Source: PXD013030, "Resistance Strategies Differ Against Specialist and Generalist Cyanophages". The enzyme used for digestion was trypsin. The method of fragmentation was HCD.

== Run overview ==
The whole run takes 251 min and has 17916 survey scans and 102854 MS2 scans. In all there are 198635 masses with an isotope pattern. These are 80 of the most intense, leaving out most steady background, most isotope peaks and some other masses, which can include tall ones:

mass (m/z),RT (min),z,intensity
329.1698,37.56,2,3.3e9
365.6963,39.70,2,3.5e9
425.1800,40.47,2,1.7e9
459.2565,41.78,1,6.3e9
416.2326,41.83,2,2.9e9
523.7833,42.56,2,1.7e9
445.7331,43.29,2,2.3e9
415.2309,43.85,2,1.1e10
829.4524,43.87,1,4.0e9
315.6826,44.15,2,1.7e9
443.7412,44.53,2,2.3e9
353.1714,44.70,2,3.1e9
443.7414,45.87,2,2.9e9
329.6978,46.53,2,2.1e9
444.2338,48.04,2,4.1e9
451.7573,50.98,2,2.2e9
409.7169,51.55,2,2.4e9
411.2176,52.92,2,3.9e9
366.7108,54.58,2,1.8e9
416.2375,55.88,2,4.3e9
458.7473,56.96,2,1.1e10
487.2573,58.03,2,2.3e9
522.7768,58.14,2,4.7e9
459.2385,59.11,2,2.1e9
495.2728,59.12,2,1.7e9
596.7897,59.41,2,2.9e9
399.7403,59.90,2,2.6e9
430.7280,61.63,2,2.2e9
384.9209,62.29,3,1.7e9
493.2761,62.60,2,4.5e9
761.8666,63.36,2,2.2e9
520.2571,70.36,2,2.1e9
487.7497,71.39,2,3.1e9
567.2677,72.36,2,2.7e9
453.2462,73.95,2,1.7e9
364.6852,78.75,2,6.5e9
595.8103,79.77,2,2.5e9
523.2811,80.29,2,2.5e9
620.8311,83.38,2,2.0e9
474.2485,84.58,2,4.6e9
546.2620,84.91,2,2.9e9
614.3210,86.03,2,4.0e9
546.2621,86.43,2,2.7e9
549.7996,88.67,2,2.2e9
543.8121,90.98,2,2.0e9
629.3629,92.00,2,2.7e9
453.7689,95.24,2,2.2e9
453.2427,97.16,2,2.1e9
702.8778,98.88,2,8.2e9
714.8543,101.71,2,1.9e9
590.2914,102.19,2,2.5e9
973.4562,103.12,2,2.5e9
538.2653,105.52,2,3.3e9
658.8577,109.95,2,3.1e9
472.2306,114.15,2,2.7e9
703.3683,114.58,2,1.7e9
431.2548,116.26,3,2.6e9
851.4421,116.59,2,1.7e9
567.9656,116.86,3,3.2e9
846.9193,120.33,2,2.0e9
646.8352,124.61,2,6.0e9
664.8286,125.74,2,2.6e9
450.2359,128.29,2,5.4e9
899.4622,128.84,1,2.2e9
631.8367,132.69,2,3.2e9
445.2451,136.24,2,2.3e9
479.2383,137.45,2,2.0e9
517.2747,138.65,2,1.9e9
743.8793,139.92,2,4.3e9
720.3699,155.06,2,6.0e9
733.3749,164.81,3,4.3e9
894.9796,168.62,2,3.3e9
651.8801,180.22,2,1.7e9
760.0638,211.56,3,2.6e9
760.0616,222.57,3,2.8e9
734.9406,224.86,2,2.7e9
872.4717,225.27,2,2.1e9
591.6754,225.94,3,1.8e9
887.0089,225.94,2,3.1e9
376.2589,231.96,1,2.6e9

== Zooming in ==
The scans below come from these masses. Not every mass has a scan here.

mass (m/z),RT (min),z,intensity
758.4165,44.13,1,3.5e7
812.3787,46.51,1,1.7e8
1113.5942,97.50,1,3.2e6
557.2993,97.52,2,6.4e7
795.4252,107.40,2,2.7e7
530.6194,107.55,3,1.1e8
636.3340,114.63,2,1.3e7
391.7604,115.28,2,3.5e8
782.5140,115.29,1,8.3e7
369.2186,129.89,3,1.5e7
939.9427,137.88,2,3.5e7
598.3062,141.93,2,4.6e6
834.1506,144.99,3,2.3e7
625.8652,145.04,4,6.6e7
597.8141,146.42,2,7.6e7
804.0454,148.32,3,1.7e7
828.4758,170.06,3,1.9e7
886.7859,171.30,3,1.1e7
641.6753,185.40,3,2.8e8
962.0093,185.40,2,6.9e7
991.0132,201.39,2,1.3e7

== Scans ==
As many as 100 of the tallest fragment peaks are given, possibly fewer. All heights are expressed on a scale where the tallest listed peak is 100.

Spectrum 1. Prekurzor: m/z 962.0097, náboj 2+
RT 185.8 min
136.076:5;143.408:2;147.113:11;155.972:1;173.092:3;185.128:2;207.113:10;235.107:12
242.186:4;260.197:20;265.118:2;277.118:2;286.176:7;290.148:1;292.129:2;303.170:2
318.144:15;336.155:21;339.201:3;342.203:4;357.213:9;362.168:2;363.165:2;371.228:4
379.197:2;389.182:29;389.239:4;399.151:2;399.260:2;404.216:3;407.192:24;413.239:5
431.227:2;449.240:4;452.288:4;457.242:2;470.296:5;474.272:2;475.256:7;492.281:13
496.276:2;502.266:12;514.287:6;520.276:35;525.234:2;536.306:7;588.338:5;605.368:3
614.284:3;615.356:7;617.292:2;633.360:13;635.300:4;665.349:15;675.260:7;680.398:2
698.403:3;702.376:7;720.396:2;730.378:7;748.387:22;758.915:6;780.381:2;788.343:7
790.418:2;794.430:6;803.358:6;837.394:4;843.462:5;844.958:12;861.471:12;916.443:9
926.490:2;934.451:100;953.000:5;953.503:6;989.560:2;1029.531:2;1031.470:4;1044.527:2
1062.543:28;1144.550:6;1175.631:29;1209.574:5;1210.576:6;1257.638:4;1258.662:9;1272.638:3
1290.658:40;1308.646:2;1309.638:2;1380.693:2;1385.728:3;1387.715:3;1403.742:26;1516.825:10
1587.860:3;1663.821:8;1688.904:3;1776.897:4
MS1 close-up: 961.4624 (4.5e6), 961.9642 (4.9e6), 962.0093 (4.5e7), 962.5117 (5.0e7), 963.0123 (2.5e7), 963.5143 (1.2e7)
Annotation: {"y8": 934.451, "y11": 1290.658, "b5": 520.276, "y10": 1175.631, "b4-18": 389.182, "y9": 1062.543, "y12": 1403.742, "b4": 407.192, "b7": 748.387, "b3": 336.155, "y2": 260.197, "b3-18": 318.144, "y5": 665.349, "a5": 492.281, "b6": 633.360, "b2": 235.107, "y15^2": 844.958, "b5-18": 502.266, "b8": 861.471, "y1": 147.113, "a2": 207.113, "y13": 1516.825, "y8-18": 916.443, "int(DLK)": 357.213, "b12": 1258.662, "b15": 1663.821, "int(TAL)": 286.176, "b7-18": 730.378, "int(PGDEFE)": 675.260, "y4": 536.306, "y12^2": 702.376, "prec-17^2": 953.503, "y13^2": 758.915, "y14^2": 794.430, "int(LDLK)": 470.296, "imm. Y": 136.076, "b8-18": 843.462, "prec-18^2": 953.000, "int(ALLD)": 413.239, "y3": 389.239, "int(YTAL)": 449.240, "int(LLD)": 342.203, "y3-18": 371.228, "y2-18": 242.186, "b16": 1776.897, "y7": 837.394, "y14": 1587.860, "y11-18": 1272.638, "int(TA)": 173.092, "b13": 1387.715, "a6": 605.368, "y12-18": 1385.728, "y15": 1688.904, "int(PGDE)": 399.151, "b9": 989.560, "a4": 379.197, "y16^2": 926.490, "int(TALL)": 399.260, "y9-18": 1044.527, "int(EF)": 277.118, "a7": 720.396, "y6": 780.381, "int(YT)": 265.118, "int(AL)": 185.128}
Proposed sequence: AYTALLDLKPGDEFEIK
Probability correct: 0.99

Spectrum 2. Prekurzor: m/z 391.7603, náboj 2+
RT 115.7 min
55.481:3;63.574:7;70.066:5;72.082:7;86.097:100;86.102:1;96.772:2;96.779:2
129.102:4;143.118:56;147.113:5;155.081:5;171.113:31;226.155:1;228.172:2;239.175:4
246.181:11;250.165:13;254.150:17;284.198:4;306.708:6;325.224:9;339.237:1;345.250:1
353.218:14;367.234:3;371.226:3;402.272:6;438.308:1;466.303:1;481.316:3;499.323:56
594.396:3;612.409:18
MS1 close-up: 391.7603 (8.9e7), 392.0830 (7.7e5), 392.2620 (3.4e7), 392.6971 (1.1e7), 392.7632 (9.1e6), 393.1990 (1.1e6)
Annotation: {"imm. L/I": 86.097, "a2": 143.118, "y5": 499.323, "b2": 171.113, "y6": 612.409, "int(PGV)": 254.150, "int(PGVV)": 353.218, "y5^2": 250.165, "y2": 246.181, "imm. V": 72.082, "y4": 402.272, "y6^2": 306.708, "y1": 147.113, "imm. P": 70.066, "int(PG)": 155.081, "b3": 284.198, "y1-18": 129.102, "int(LPGV)": 367.234, "y2-18": 228.172, "y3": 345.250}
Proposed sequence: GLLPGVVK
Probability correct: 0.95

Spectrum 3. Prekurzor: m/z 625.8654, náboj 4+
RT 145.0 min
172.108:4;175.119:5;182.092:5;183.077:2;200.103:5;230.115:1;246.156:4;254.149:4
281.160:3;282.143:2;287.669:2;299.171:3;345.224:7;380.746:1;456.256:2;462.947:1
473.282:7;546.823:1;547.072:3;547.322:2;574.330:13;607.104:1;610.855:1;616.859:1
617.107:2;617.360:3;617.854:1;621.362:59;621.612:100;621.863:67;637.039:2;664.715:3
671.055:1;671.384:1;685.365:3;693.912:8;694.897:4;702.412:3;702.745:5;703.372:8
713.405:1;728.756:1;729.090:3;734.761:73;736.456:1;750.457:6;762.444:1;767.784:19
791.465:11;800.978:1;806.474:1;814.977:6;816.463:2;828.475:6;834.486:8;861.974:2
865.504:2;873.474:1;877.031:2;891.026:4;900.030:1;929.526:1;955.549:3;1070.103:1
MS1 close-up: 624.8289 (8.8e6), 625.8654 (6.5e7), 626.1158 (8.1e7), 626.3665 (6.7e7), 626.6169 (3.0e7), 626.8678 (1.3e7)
Annotation: {"prec-17^4": 621.612, "y20^3": 734.761, "prec-17^4 iso1": 621.863, "prec-18^4": 621.362, "y21^3": 767.784, "y5": 574.330, "y22^3": 791.465, "b16-17^2": 834.486, "y6": 703.372, "y3": 345.224, "y4": 473.282, "y19^3 iso1": 702.745, "b2-18": 182.092, "y1": 175.119, "b2": 200.103, "y2": 246.156, "b17-17^2": 891.026, "a2": 172.108, "y19^3": 702.412, "y18^3": 664.715, "b18-17^2": 955.549, "b3-18": 281.160, "b3": 299.171, "y6-18": 685.365, "b2-17": 183.077, "b3-17": 282.143, "y16^2": 861.974, "y5^2": 287.669, "y4-17": 456.256, "y7": 816.463, "int(TQ)": 230.115, "y8": 873.474, "b20-17^2": 1070.103, "b7-18^2": 380.746}
Proposed sequence: QAVPLLRPERPLVGTGLETQVAR
Probability correct: 0.99

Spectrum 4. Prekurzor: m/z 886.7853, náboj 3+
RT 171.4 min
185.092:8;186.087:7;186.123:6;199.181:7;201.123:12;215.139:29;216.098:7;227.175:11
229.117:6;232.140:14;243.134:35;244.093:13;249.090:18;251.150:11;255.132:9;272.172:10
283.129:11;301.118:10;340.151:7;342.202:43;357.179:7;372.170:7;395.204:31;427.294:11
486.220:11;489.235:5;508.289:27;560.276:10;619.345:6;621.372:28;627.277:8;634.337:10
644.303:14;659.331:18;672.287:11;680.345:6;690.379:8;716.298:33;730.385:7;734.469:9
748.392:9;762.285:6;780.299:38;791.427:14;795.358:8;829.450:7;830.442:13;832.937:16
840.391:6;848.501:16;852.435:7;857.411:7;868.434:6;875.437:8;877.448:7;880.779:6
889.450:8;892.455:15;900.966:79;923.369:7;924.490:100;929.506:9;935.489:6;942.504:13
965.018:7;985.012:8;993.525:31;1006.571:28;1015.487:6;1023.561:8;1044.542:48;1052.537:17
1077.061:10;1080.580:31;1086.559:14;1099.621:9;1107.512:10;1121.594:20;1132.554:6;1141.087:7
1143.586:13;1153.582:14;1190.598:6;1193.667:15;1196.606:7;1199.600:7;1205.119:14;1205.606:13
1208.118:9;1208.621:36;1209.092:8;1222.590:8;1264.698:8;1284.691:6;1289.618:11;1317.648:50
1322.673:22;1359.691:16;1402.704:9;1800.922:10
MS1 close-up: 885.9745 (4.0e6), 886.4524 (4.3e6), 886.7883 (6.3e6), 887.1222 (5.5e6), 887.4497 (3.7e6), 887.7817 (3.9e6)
Annotation: {"y17^2": 900.966, "b12-18": 1317.648, "y11": 1208.621, "b2": 243.134, "y3": 395.204, "y19^2": 993.525, "a2": 215.139, "y9": 1006.571, "y5": 621.372, "y4": 508.289, "y12": 1322.673, "y10": 1121.594, "b12-18^2": 659.331, "y7": 848.501, "y17-17^2": 892.455, "y20^2": 1086.559, "y2": 232.140, "y21^2": 1143.586, "int(EN)": 244.093, "b4": 486.220, "int(LL)": 227.175, "y17": 1800.922, "y22^2": 1208.118, "y19-17^2": 985.012, "b11": 1222.590, "int(LL-28)": 199.181, "y22-17^2": 1199.600, "b7": 857.411, "int(TN)": 216.098, "y18^2": 965.018, "y16^2": 852.435, "int(GK)": 186.123, "prec-17^3": 880.779, "b7-17": 840.391}
Proposed sequence: LEENWGKPPGNLNSDGTNLLIYGR via the M+1 peak
Probability correct: 0.99

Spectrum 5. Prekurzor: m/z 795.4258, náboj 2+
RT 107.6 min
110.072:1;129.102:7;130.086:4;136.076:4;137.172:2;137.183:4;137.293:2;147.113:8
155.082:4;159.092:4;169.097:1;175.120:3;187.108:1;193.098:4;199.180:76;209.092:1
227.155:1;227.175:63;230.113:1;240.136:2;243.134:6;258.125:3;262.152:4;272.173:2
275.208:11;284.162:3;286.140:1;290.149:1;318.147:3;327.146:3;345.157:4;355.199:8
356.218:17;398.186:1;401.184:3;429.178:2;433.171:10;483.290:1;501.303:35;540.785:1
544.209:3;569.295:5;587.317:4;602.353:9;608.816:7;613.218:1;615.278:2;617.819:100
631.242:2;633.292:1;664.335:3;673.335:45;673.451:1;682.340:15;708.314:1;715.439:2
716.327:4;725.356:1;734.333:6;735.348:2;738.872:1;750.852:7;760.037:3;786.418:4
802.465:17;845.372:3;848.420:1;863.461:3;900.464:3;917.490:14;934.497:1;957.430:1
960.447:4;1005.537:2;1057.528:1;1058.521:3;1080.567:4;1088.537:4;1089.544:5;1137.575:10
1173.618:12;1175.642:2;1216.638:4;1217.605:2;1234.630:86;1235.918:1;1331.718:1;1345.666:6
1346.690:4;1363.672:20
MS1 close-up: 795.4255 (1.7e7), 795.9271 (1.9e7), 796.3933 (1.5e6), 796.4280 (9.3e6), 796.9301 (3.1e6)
Annotation: {"y11^2": 617.819, "y11": 1234.630, "a2": 199.180, "b2": 227.175, "y12-18^2": 673.335, "y4": 501.303, "y12": 1363.672, "y7": 802.465, "b3": 356.218, "y12^2": 682.340, "y8": 917.490, "y2": 275.208, "y10": 1137.575, "int(PGYD)": 433.171, "y5": 602.353, "y1": 147.113, "int(PEK)": 355.199, "y1-18": 129.102, "y11-18^2": 608.816, "int(IE)": 243.134, "y12-18": 1345.666, "b10": 1089.544, "y10^2": 569.295, "int(PG)": 155.082, "prec-18^2": 786.418, "imm. Y": 136.076, "y1-17": 130.086, "int(PGY)": 318.147, "y8-17": 900.464, "y11-17": 1217.605, "y6": 715.439, "int(PGYDSL)": 633.292, "y9^2": 540.785, "y4-18": 483.290}
Proposed sequence: LIEPGYDSLTPEKK
Probability correct: 0.99

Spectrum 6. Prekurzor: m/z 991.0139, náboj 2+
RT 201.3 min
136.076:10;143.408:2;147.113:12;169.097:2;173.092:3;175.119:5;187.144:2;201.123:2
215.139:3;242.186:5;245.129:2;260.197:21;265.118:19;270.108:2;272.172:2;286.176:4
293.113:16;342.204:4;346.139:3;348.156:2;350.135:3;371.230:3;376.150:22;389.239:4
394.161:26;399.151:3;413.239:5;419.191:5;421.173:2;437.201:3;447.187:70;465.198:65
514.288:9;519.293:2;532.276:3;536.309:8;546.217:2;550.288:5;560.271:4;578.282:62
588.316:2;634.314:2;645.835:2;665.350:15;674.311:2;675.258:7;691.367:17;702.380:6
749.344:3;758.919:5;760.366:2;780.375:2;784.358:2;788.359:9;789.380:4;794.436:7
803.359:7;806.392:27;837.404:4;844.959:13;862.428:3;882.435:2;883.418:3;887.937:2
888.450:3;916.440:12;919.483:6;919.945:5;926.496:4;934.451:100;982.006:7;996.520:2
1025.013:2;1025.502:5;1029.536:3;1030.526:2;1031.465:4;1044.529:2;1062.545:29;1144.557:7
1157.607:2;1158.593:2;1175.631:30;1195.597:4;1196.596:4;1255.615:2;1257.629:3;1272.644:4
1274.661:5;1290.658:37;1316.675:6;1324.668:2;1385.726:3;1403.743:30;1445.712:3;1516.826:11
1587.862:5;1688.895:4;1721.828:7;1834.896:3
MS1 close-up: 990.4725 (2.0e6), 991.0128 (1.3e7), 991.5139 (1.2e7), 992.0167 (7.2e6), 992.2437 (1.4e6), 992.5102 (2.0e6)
Annotation: none made
Proposed sequence: unassigned

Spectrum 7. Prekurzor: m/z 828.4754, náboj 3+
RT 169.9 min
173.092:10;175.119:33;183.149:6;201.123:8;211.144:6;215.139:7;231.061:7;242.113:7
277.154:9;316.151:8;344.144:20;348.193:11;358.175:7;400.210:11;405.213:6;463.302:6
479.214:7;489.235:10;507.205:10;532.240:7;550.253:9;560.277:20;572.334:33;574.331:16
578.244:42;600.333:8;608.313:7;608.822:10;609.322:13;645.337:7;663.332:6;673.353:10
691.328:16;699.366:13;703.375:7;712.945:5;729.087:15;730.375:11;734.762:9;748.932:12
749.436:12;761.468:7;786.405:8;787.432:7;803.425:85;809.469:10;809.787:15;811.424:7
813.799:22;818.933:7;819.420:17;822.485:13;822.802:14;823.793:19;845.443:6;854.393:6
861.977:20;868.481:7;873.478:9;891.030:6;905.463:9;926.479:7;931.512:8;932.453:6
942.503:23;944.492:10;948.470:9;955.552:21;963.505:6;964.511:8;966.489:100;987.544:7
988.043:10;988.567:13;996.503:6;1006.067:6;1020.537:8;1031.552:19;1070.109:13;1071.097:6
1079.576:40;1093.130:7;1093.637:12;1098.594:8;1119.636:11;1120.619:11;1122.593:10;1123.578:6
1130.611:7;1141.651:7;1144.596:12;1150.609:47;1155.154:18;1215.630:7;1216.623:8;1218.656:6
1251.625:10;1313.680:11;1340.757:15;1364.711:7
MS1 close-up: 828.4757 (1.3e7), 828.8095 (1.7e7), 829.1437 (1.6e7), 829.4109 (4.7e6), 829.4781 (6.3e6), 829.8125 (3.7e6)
Compared with scan 3, the neutral mass is about 17.03 Da lighter. Shared peaks include scan 3's y1, y5, y6, y8, y16^2 and y20^3.
Annotation: {"b10^2": 572.334, "y1": 175.119, "b18^2": 955.552, "y16^2": 861.977, "y10": 1031.552, "b22^2": 1155.154, "y5": 574.331, "y13": 1340.757, "prec-17^3": 822.802, "b20^2": 1070.109, "prec-18^3": 822.485, "y14^2 iso1": 749.436, "y20-17^2 iso1": 1093.637, "y14^2": 748.932, "b21^2": 1119.636, "y18-17^2": 988.043, "y8": 873.478, "y20^3": 734.762, "y17-17^2": 931.512, "b7": 761.468, "y6": 703.375, "y20-17^2": 1093.130, "y11": 1130.611, "b17^2": 891.030, "b19^2": 1006.067}
Proposed sequence: (-17.03)-QAVPLLRPERPLVGTGLETQVAR
Probability correct: 0.99

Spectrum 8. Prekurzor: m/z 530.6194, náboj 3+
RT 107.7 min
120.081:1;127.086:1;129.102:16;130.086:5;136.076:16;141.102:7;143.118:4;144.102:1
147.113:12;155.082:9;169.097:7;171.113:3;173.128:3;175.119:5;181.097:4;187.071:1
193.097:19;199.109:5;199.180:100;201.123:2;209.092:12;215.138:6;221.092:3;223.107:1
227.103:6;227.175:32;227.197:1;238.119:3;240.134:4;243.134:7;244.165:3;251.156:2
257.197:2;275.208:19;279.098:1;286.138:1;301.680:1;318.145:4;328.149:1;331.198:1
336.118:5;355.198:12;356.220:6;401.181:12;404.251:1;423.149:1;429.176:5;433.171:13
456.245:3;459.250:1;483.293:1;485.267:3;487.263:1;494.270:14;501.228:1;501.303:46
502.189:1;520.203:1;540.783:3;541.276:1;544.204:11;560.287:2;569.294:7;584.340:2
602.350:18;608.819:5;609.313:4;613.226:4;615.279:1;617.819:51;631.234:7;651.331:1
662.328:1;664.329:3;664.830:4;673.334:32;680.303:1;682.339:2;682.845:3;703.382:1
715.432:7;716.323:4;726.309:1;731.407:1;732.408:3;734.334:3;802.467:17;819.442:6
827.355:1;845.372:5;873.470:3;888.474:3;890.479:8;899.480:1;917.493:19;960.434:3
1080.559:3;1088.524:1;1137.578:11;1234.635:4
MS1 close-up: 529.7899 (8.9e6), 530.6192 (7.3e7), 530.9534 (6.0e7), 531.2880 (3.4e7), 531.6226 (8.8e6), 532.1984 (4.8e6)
The same neutral mass as scan 5, at another charge and at about the same time. The peaks in common include scan 5's y7, y8, y9^2, y10, y10^2, y11, y11^2 and y12^2.
Annotation: {"a2": 199.180, "y11^2": 617.819, "y4": 501.303, "b2": 227.175, "y12-18^2": 673.334, "y8": 917.493, "y2": 275.208, "int(GY-28)": 193.097, "y5": 602.350, "y7": 802.467, "imm. Y": 136.076, "y1-18": 129.102, "int(PGYD)": 433.171, "int(PEK)": 355.198, "y1": 147.113, "int(EP-18)": 209.092, "y10": 1137.578, "int(PG)": 155.082, "y6": 715.432, "y10^2": 569.294, "int(IE)": 243.134, "int(LT)": 215.138, "int(EP)": 227.103, "b3": 356.220, "y1-17": 130.086, "int(GYD)": 336.118, "y11-18^2": 608.819, "int(TP)": 199.109, "int(PGY)": 318.145, "y11": 1234.635, "int(TP-18)": 181.097, "int(GY)": 221.092, "int(TPEK)": 456.245, "int(SL-28)": 173.128, "y9": 1080.559, "int(TP-28)": 171.113, "y9^2": 540.783, "y4^2": 251.156, "y2-18": 257.197, "int(SL)": 201.123, "y5-18": 584.340, "y12^2": 682.339, "y10-18^2": 560.287, "y8-18": 899.480, "int(YD)": 279.098, "y3": 404.251, "y8^2": 459.250, "int(PG-28)": 127.086, "y4-18": 483.293, "int(PGYDS)": 520.203, "int(TPE)": 328.149, "int(GYDS)": 423.149, "y5^2": 301.680}
Proposed sequence: LIEPGYDSLTPEKK
Probability correct: 0.99

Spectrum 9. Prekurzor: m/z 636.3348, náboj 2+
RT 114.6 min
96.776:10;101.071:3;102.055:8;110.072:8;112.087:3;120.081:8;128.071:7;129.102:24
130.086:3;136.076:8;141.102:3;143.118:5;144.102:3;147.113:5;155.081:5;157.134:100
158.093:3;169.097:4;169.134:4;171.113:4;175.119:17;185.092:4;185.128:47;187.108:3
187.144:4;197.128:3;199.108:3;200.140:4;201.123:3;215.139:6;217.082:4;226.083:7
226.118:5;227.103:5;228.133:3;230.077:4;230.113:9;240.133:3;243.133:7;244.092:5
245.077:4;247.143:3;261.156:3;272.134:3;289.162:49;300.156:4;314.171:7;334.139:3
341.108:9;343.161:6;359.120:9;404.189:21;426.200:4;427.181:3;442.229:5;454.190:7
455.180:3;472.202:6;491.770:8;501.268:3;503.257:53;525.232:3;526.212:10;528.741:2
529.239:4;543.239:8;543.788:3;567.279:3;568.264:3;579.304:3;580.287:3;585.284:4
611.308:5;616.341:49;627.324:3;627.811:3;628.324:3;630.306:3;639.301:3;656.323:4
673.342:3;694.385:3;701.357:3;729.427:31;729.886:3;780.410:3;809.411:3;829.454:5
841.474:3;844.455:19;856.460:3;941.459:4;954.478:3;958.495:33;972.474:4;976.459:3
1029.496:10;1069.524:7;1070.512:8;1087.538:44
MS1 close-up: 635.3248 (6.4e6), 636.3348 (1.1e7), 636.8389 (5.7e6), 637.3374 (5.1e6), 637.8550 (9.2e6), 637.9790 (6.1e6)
Annotation: {"a2": 157.134, "y4": 503.257, "y5": 616.341, "y2": 289.162, "b2": 185.128, "y9": 1087.538, "y8": 958.495, "y6": 729.427, "y3": 404.189, "y7": 844.455, "y1": 175.119, "b5-17": 526.212, "int(END)": 359.120, "int(END-18)": 341.108, "b5": 543.239, "y9-17": 1070.512, "imm. E": 102.055, "y9-18": 1069.524, "int(EN-18)": 226.083, "int(IE)": 243.133, "b3": 314.171, "int(IEND)": 472.202, "int(IE-28)": 215.139, "int(NDL)": 343.161, "int(IVDN)": 442.229, "int(EN)": 244.092, "b6": 656.323, "y8-17": 941.459, "int(ND)": 230.077, "b6-17": 639.301, "b5-18": 525.232, "prec-18^2": 627.324, "y2-17": 272.134, "imm. R-17": 112.087, "y1-17": 158.093}
Proposed sequence: AIENDLIVDNR
Probability correct: 0.99

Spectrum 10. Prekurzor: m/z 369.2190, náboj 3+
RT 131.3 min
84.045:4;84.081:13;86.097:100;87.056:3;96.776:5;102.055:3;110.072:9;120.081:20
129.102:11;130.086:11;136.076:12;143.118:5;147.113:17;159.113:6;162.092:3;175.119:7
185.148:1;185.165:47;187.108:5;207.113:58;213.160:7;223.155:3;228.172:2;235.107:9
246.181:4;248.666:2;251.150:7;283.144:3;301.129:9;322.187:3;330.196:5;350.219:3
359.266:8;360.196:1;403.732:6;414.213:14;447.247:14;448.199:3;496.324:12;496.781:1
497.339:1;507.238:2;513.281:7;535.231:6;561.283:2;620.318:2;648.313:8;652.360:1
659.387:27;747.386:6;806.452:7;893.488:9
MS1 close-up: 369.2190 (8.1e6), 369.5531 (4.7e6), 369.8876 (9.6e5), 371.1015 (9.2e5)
Annotation: {"imm. L/I": 86.097, "int(SF-28)": 207.113, "a2": 185.165, "y5": 659.387, "imm. F": 120.081, "y1": 147.113, "y7^2": 447.247, "int(YHL)": 414.213, "imm. K-17": 84.081, "imm. Y": 136.076, "y4": 496.324, "y1-18": 129.102, "y1-17": 130.086, "int(YH)": 301.129, "imm. H": 110.072, "int(SF)": 235.107, "y7": 893.488, "y3": 359.266, "b2": 213.160, "y6": 806.452, "int(HL)": 251.150, "int(YHLV)": 513.281, "int(VS-28)": 159.113, "y6^2": 403.732, "int(SFYH)": 535.231, "b6": 747.386, "int(VS)": 187.108, "y5^2": 330.196, "y2": 246.181, "int(FYH)": 448.199, "int(HLV)": 350.219, "int(HL-28)": 223.155, "int(FYHL)": 561.283, "y4^2": 248.666, "y2-18": 228.172, "y8^2": 496.781}
Proposed sequence: LVSFYHLVK
Probability correct: 0.99

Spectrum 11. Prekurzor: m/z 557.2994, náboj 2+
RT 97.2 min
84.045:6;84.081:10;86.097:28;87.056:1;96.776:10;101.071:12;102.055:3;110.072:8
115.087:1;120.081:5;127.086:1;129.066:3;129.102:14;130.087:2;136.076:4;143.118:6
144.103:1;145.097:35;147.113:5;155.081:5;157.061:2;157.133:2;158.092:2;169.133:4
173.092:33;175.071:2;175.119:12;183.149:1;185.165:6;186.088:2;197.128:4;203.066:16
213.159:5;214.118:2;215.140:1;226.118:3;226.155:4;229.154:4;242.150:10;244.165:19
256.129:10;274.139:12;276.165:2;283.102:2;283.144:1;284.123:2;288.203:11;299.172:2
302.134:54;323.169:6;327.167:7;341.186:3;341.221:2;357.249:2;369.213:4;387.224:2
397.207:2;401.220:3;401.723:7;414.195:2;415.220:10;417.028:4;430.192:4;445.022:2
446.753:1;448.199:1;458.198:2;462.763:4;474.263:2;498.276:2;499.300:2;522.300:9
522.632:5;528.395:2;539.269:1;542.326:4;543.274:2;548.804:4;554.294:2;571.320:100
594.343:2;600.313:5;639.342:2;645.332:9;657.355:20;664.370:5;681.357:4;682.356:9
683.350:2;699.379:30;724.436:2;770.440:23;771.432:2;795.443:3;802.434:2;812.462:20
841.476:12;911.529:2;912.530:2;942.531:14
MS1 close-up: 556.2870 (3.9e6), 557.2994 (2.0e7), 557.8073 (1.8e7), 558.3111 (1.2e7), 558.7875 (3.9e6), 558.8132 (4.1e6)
Annotation: {"y5": 571.320, "b3": 302.134, "y6": 699.379, "imm. L/I": 86.097, "y7": 812.462, "b2": 203.066, "y1": 175.119, "a3": 274.139, "imm. Q": 101.071, "y2": 288.203, "int(LQ)": 242.150, "b4": 415.220, "y6-17": 682.356, "int(VL-28)": 185.165, "imm. E-18": 84.045, "int(PG)": 155.081, "int(VL)": 213.159, "y7-17": 795.443, "imm. E": 102.055, "int(QP)": 226.118, "y6-18^2": 341.186, "y5-17": 554.294, "int(VLQ)": 341.221, "y1-17": 158.092, "y4": 474.263, "a4": 387.224, "b5": 543.274, "b4-18": 397.207, "y8 iso1": 912.530, "b3-18": 284.123, "y8": 911.529, "a2": 175.071, "int(PG-28)": 127.086}
Proposed sequence: SDVLQPGEIR
Probability correct: 0.99

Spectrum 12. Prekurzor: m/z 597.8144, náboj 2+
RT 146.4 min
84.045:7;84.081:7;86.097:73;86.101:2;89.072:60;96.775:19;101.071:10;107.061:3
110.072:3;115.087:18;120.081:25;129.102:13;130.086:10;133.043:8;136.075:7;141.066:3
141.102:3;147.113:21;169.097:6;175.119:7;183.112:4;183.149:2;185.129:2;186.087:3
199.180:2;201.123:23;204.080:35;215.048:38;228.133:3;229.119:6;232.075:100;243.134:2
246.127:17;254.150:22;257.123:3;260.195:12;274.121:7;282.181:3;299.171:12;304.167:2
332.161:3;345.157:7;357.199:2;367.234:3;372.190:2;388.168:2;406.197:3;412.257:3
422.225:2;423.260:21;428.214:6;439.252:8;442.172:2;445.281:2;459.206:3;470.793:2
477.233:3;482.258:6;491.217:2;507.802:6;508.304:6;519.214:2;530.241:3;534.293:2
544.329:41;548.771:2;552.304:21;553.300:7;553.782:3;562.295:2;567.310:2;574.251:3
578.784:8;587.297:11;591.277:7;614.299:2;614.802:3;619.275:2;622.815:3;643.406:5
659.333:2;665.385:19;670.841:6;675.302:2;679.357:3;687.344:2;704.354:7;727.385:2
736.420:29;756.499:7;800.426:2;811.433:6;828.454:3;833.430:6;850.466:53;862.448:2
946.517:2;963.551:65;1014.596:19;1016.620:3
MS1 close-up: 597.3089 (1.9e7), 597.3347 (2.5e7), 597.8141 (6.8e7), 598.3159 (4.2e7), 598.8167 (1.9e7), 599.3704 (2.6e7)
Annotation: {"b2": 232.075, "imm. L/I": 86.097, "y8": 963.551, "y7": 850.466, "a2": 204.080, "y6": 736.420, "y1": 147.113, "y4": 552.304, "y3": 423.260, "y5": 665.385, "int(C(+57.02)L-28)": 246.127, "y1-18": 129.102, "y2": 260.195, "int(LNA)": 299.171, "y1-17": 130.086, "imm. C(cam)": 133.043, "imm. K-17": 84.081, "b3": 345.157, "imm. Y": 136.075, "int(C(+57.02)L)": 274.121, "imm. E-18": 84.045, "int(NAIE)": 428.214, "y7-17": 833.430, "b5": 530.241, "int(LNAI)": 412.257, "int(LN)": 228.133, "int(NA)": 186.087, "y9-17^2": 553.782, "b4": 459.206, "int(AIEY)": 477.233, "int(IEY)": 406.197, "y8-17": 946.517, "y4-18": 534.293, "int(C(+57.02)LN)": 388.168, "int(IE)": 243.134, "int(AI)": 185.129, "b4-17": 442.172, "y9^2": 562.295}
Proposed sequence: AC(+57.02)LNAIEYLK
Probability correct: 0.99

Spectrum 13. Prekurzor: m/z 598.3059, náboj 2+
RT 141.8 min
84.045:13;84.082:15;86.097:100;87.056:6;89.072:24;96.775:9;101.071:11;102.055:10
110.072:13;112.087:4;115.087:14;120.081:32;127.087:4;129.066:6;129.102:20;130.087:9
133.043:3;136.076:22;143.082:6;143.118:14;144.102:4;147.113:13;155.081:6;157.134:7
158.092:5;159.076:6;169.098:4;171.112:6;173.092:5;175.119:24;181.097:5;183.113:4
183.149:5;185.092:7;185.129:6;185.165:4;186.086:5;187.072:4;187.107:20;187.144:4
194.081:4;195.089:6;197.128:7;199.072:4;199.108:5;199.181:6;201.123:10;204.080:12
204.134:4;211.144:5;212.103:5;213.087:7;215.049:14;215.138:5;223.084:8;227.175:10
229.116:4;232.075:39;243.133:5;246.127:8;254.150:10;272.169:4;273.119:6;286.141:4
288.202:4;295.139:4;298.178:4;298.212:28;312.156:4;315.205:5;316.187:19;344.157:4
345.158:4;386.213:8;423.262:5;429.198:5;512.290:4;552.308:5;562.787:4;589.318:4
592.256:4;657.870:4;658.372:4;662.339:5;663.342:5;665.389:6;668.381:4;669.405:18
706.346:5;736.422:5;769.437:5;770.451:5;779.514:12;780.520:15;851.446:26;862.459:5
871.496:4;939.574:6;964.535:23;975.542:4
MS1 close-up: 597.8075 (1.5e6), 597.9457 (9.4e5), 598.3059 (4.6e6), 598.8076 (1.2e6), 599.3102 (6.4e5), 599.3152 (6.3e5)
Compared with scan 12, this peptide measures about 0.98 Da heavier. Shared peaks include scan 12's b2, b3, y1, y3, y4, y5 and y6. Shifted by that mass, divided by the ion's charge: scan 12's y7 to 851.446, y8 to 964.535, y9^2 to 562.787.
Annotation: {"imm. L/I": 86.097, "b2": 232.075, "y7": 851.446, "y8": 964.535, "imm. Y": 136.076, "y1-18": 129.102, "imm. K-17": 84.082, "y1": 147.113, "imm. E-18": 84.045, "a2": 204.080, "imm. E": 102.055, "y1-17": 130.087, "y5": 665.389, "y6": 736.422, "int(N(+0.98)AIE)": 429.198, "y4": 552.308, "y3": 423.262, "b3": 345.158, "y9^2": 562.787, "imm. C(cam)": 133.043}
Proposed sequence: AC(+57.02)LN(+0.98)AIEYLK
Probability correct: 0.99

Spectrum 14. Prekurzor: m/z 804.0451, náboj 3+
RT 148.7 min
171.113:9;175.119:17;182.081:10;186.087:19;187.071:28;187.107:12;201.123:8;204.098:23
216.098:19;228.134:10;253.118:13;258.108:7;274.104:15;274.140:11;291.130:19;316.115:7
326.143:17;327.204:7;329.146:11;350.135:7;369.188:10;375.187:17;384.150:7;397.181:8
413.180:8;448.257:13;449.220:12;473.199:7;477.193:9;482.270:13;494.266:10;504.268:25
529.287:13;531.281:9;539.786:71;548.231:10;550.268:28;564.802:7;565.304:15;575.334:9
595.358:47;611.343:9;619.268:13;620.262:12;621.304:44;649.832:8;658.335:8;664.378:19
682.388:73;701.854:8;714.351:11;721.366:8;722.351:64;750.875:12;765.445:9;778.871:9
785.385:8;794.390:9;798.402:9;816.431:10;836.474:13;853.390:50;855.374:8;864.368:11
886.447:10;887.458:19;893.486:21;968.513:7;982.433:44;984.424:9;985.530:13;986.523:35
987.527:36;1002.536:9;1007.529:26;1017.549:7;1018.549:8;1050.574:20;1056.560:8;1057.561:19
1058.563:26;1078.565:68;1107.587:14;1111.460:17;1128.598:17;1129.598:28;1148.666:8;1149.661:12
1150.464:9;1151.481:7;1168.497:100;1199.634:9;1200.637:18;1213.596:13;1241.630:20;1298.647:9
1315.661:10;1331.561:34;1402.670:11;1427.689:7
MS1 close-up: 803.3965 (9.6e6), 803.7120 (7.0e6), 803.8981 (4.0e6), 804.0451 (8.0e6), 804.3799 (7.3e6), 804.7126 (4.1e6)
Annotation: none made
Proposed sequence: unidentified

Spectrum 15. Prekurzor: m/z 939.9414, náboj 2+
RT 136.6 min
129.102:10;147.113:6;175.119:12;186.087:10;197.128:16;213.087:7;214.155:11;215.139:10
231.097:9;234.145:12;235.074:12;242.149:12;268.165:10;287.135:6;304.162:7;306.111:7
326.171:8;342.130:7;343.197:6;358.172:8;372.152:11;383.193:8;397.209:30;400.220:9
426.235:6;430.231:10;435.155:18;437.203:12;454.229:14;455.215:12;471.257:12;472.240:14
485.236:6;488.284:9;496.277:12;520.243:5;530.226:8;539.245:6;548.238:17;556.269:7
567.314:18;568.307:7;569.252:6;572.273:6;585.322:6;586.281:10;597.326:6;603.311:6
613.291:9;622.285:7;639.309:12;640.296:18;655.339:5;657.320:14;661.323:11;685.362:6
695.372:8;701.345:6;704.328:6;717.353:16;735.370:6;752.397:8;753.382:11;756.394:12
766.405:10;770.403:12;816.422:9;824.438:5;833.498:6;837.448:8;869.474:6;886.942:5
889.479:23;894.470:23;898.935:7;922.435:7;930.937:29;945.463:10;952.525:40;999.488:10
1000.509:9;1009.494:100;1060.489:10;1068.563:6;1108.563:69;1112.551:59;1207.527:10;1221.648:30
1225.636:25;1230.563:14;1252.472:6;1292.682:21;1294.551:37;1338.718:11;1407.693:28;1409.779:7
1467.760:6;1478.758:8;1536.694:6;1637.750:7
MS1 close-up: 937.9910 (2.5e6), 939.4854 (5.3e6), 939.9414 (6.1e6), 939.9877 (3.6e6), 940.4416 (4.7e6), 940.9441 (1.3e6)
Annotation: none made
Proposed sequence: none found

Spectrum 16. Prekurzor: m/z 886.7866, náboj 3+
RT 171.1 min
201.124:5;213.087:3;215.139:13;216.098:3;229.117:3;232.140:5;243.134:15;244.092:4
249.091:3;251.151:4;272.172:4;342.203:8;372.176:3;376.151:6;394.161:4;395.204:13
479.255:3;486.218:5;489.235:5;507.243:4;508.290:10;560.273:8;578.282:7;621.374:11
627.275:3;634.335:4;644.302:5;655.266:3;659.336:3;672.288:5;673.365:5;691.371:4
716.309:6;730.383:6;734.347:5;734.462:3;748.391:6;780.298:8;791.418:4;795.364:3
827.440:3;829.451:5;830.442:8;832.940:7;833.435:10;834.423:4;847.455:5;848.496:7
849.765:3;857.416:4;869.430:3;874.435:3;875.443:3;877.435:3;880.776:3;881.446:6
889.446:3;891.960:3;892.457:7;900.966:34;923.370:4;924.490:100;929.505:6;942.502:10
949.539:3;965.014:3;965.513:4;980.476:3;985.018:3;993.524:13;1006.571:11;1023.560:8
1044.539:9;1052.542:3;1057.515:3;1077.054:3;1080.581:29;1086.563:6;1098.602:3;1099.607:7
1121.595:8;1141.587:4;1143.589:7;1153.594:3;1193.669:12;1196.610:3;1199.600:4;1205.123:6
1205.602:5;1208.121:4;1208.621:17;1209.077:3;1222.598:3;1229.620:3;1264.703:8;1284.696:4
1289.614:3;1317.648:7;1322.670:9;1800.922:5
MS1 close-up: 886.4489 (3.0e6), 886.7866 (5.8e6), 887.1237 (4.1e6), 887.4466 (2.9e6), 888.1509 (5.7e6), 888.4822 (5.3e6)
Annotation: {"y17^2": 900.966, "y11": 1208.621, "b2": 243.134, "y3": 395.204, "y19^2": 993.524, "a2": 215.139, "y5": 621.374, "y9": 1006.571, "y4": 508.290, "y12": 1322.670, "y10": 1121.595, "b12-18": 1317.648, "y7": 848.496, "y17-17^2": 892.457, "y21^2": 1143.589, "y20^2": 1086.563, "y2": 232.140, "b4": 486.218, "y17": 1800.922, "y18^2 iso1": 965.513, "y22-17^2": 1199.600, "b7": 857.416, "y22^2": 1208.121, "y17-18^2": 891.960, "y19-17^2": 985.018, "b12-18^2": 659.336, "b5-17": 655.266, "b11": 1222.598, "y6": 734.462, "y8": 949.539, "prec-17^3": 880.776, "y18^2": 965.014, "b3": 372.176}
Proposed sequence: LEENWGKPPGNLNSDGTNLLIYGR via the M+1 peak
Probability correct: 0.99

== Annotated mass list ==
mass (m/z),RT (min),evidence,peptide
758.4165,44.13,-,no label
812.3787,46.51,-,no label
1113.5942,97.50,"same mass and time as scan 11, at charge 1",SDVLQPGEIR
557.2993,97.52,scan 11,SDVLQPGEIR
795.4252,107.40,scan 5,LIEPGYDSLTPEKK
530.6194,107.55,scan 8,LIEPGYDSLTPEKK
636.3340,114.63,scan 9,AIENDLIVDNR
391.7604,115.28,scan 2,GLLPGVVK
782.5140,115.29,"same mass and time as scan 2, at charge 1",GLLPGVVK
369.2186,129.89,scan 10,LVSFYHLVK
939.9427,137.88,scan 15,no label
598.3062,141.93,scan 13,AC(+57.02)LN(+0.98)AIEYLK
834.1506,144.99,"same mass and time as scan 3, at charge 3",QAVPLLRPERPLVGTGLETQVAR
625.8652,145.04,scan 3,QAVPLLRPERPLVGTGLETQVAR
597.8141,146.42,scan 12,AC(+57.02)LNAIEYLK
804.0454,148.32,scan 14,no label
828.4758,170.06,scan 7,(-17.03)-QAVPLLRPERPLVGTGLETQVAR
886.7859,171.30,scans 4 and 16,LEENWGKPPGNLNSDGTNLLIYGR via the M+1 peak
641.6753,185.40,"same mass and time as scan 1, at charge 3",AYTALLDLKPGDEFEIK
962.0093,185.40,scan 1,AYTALLDLKPGDEFEIK
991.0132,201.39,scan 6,no label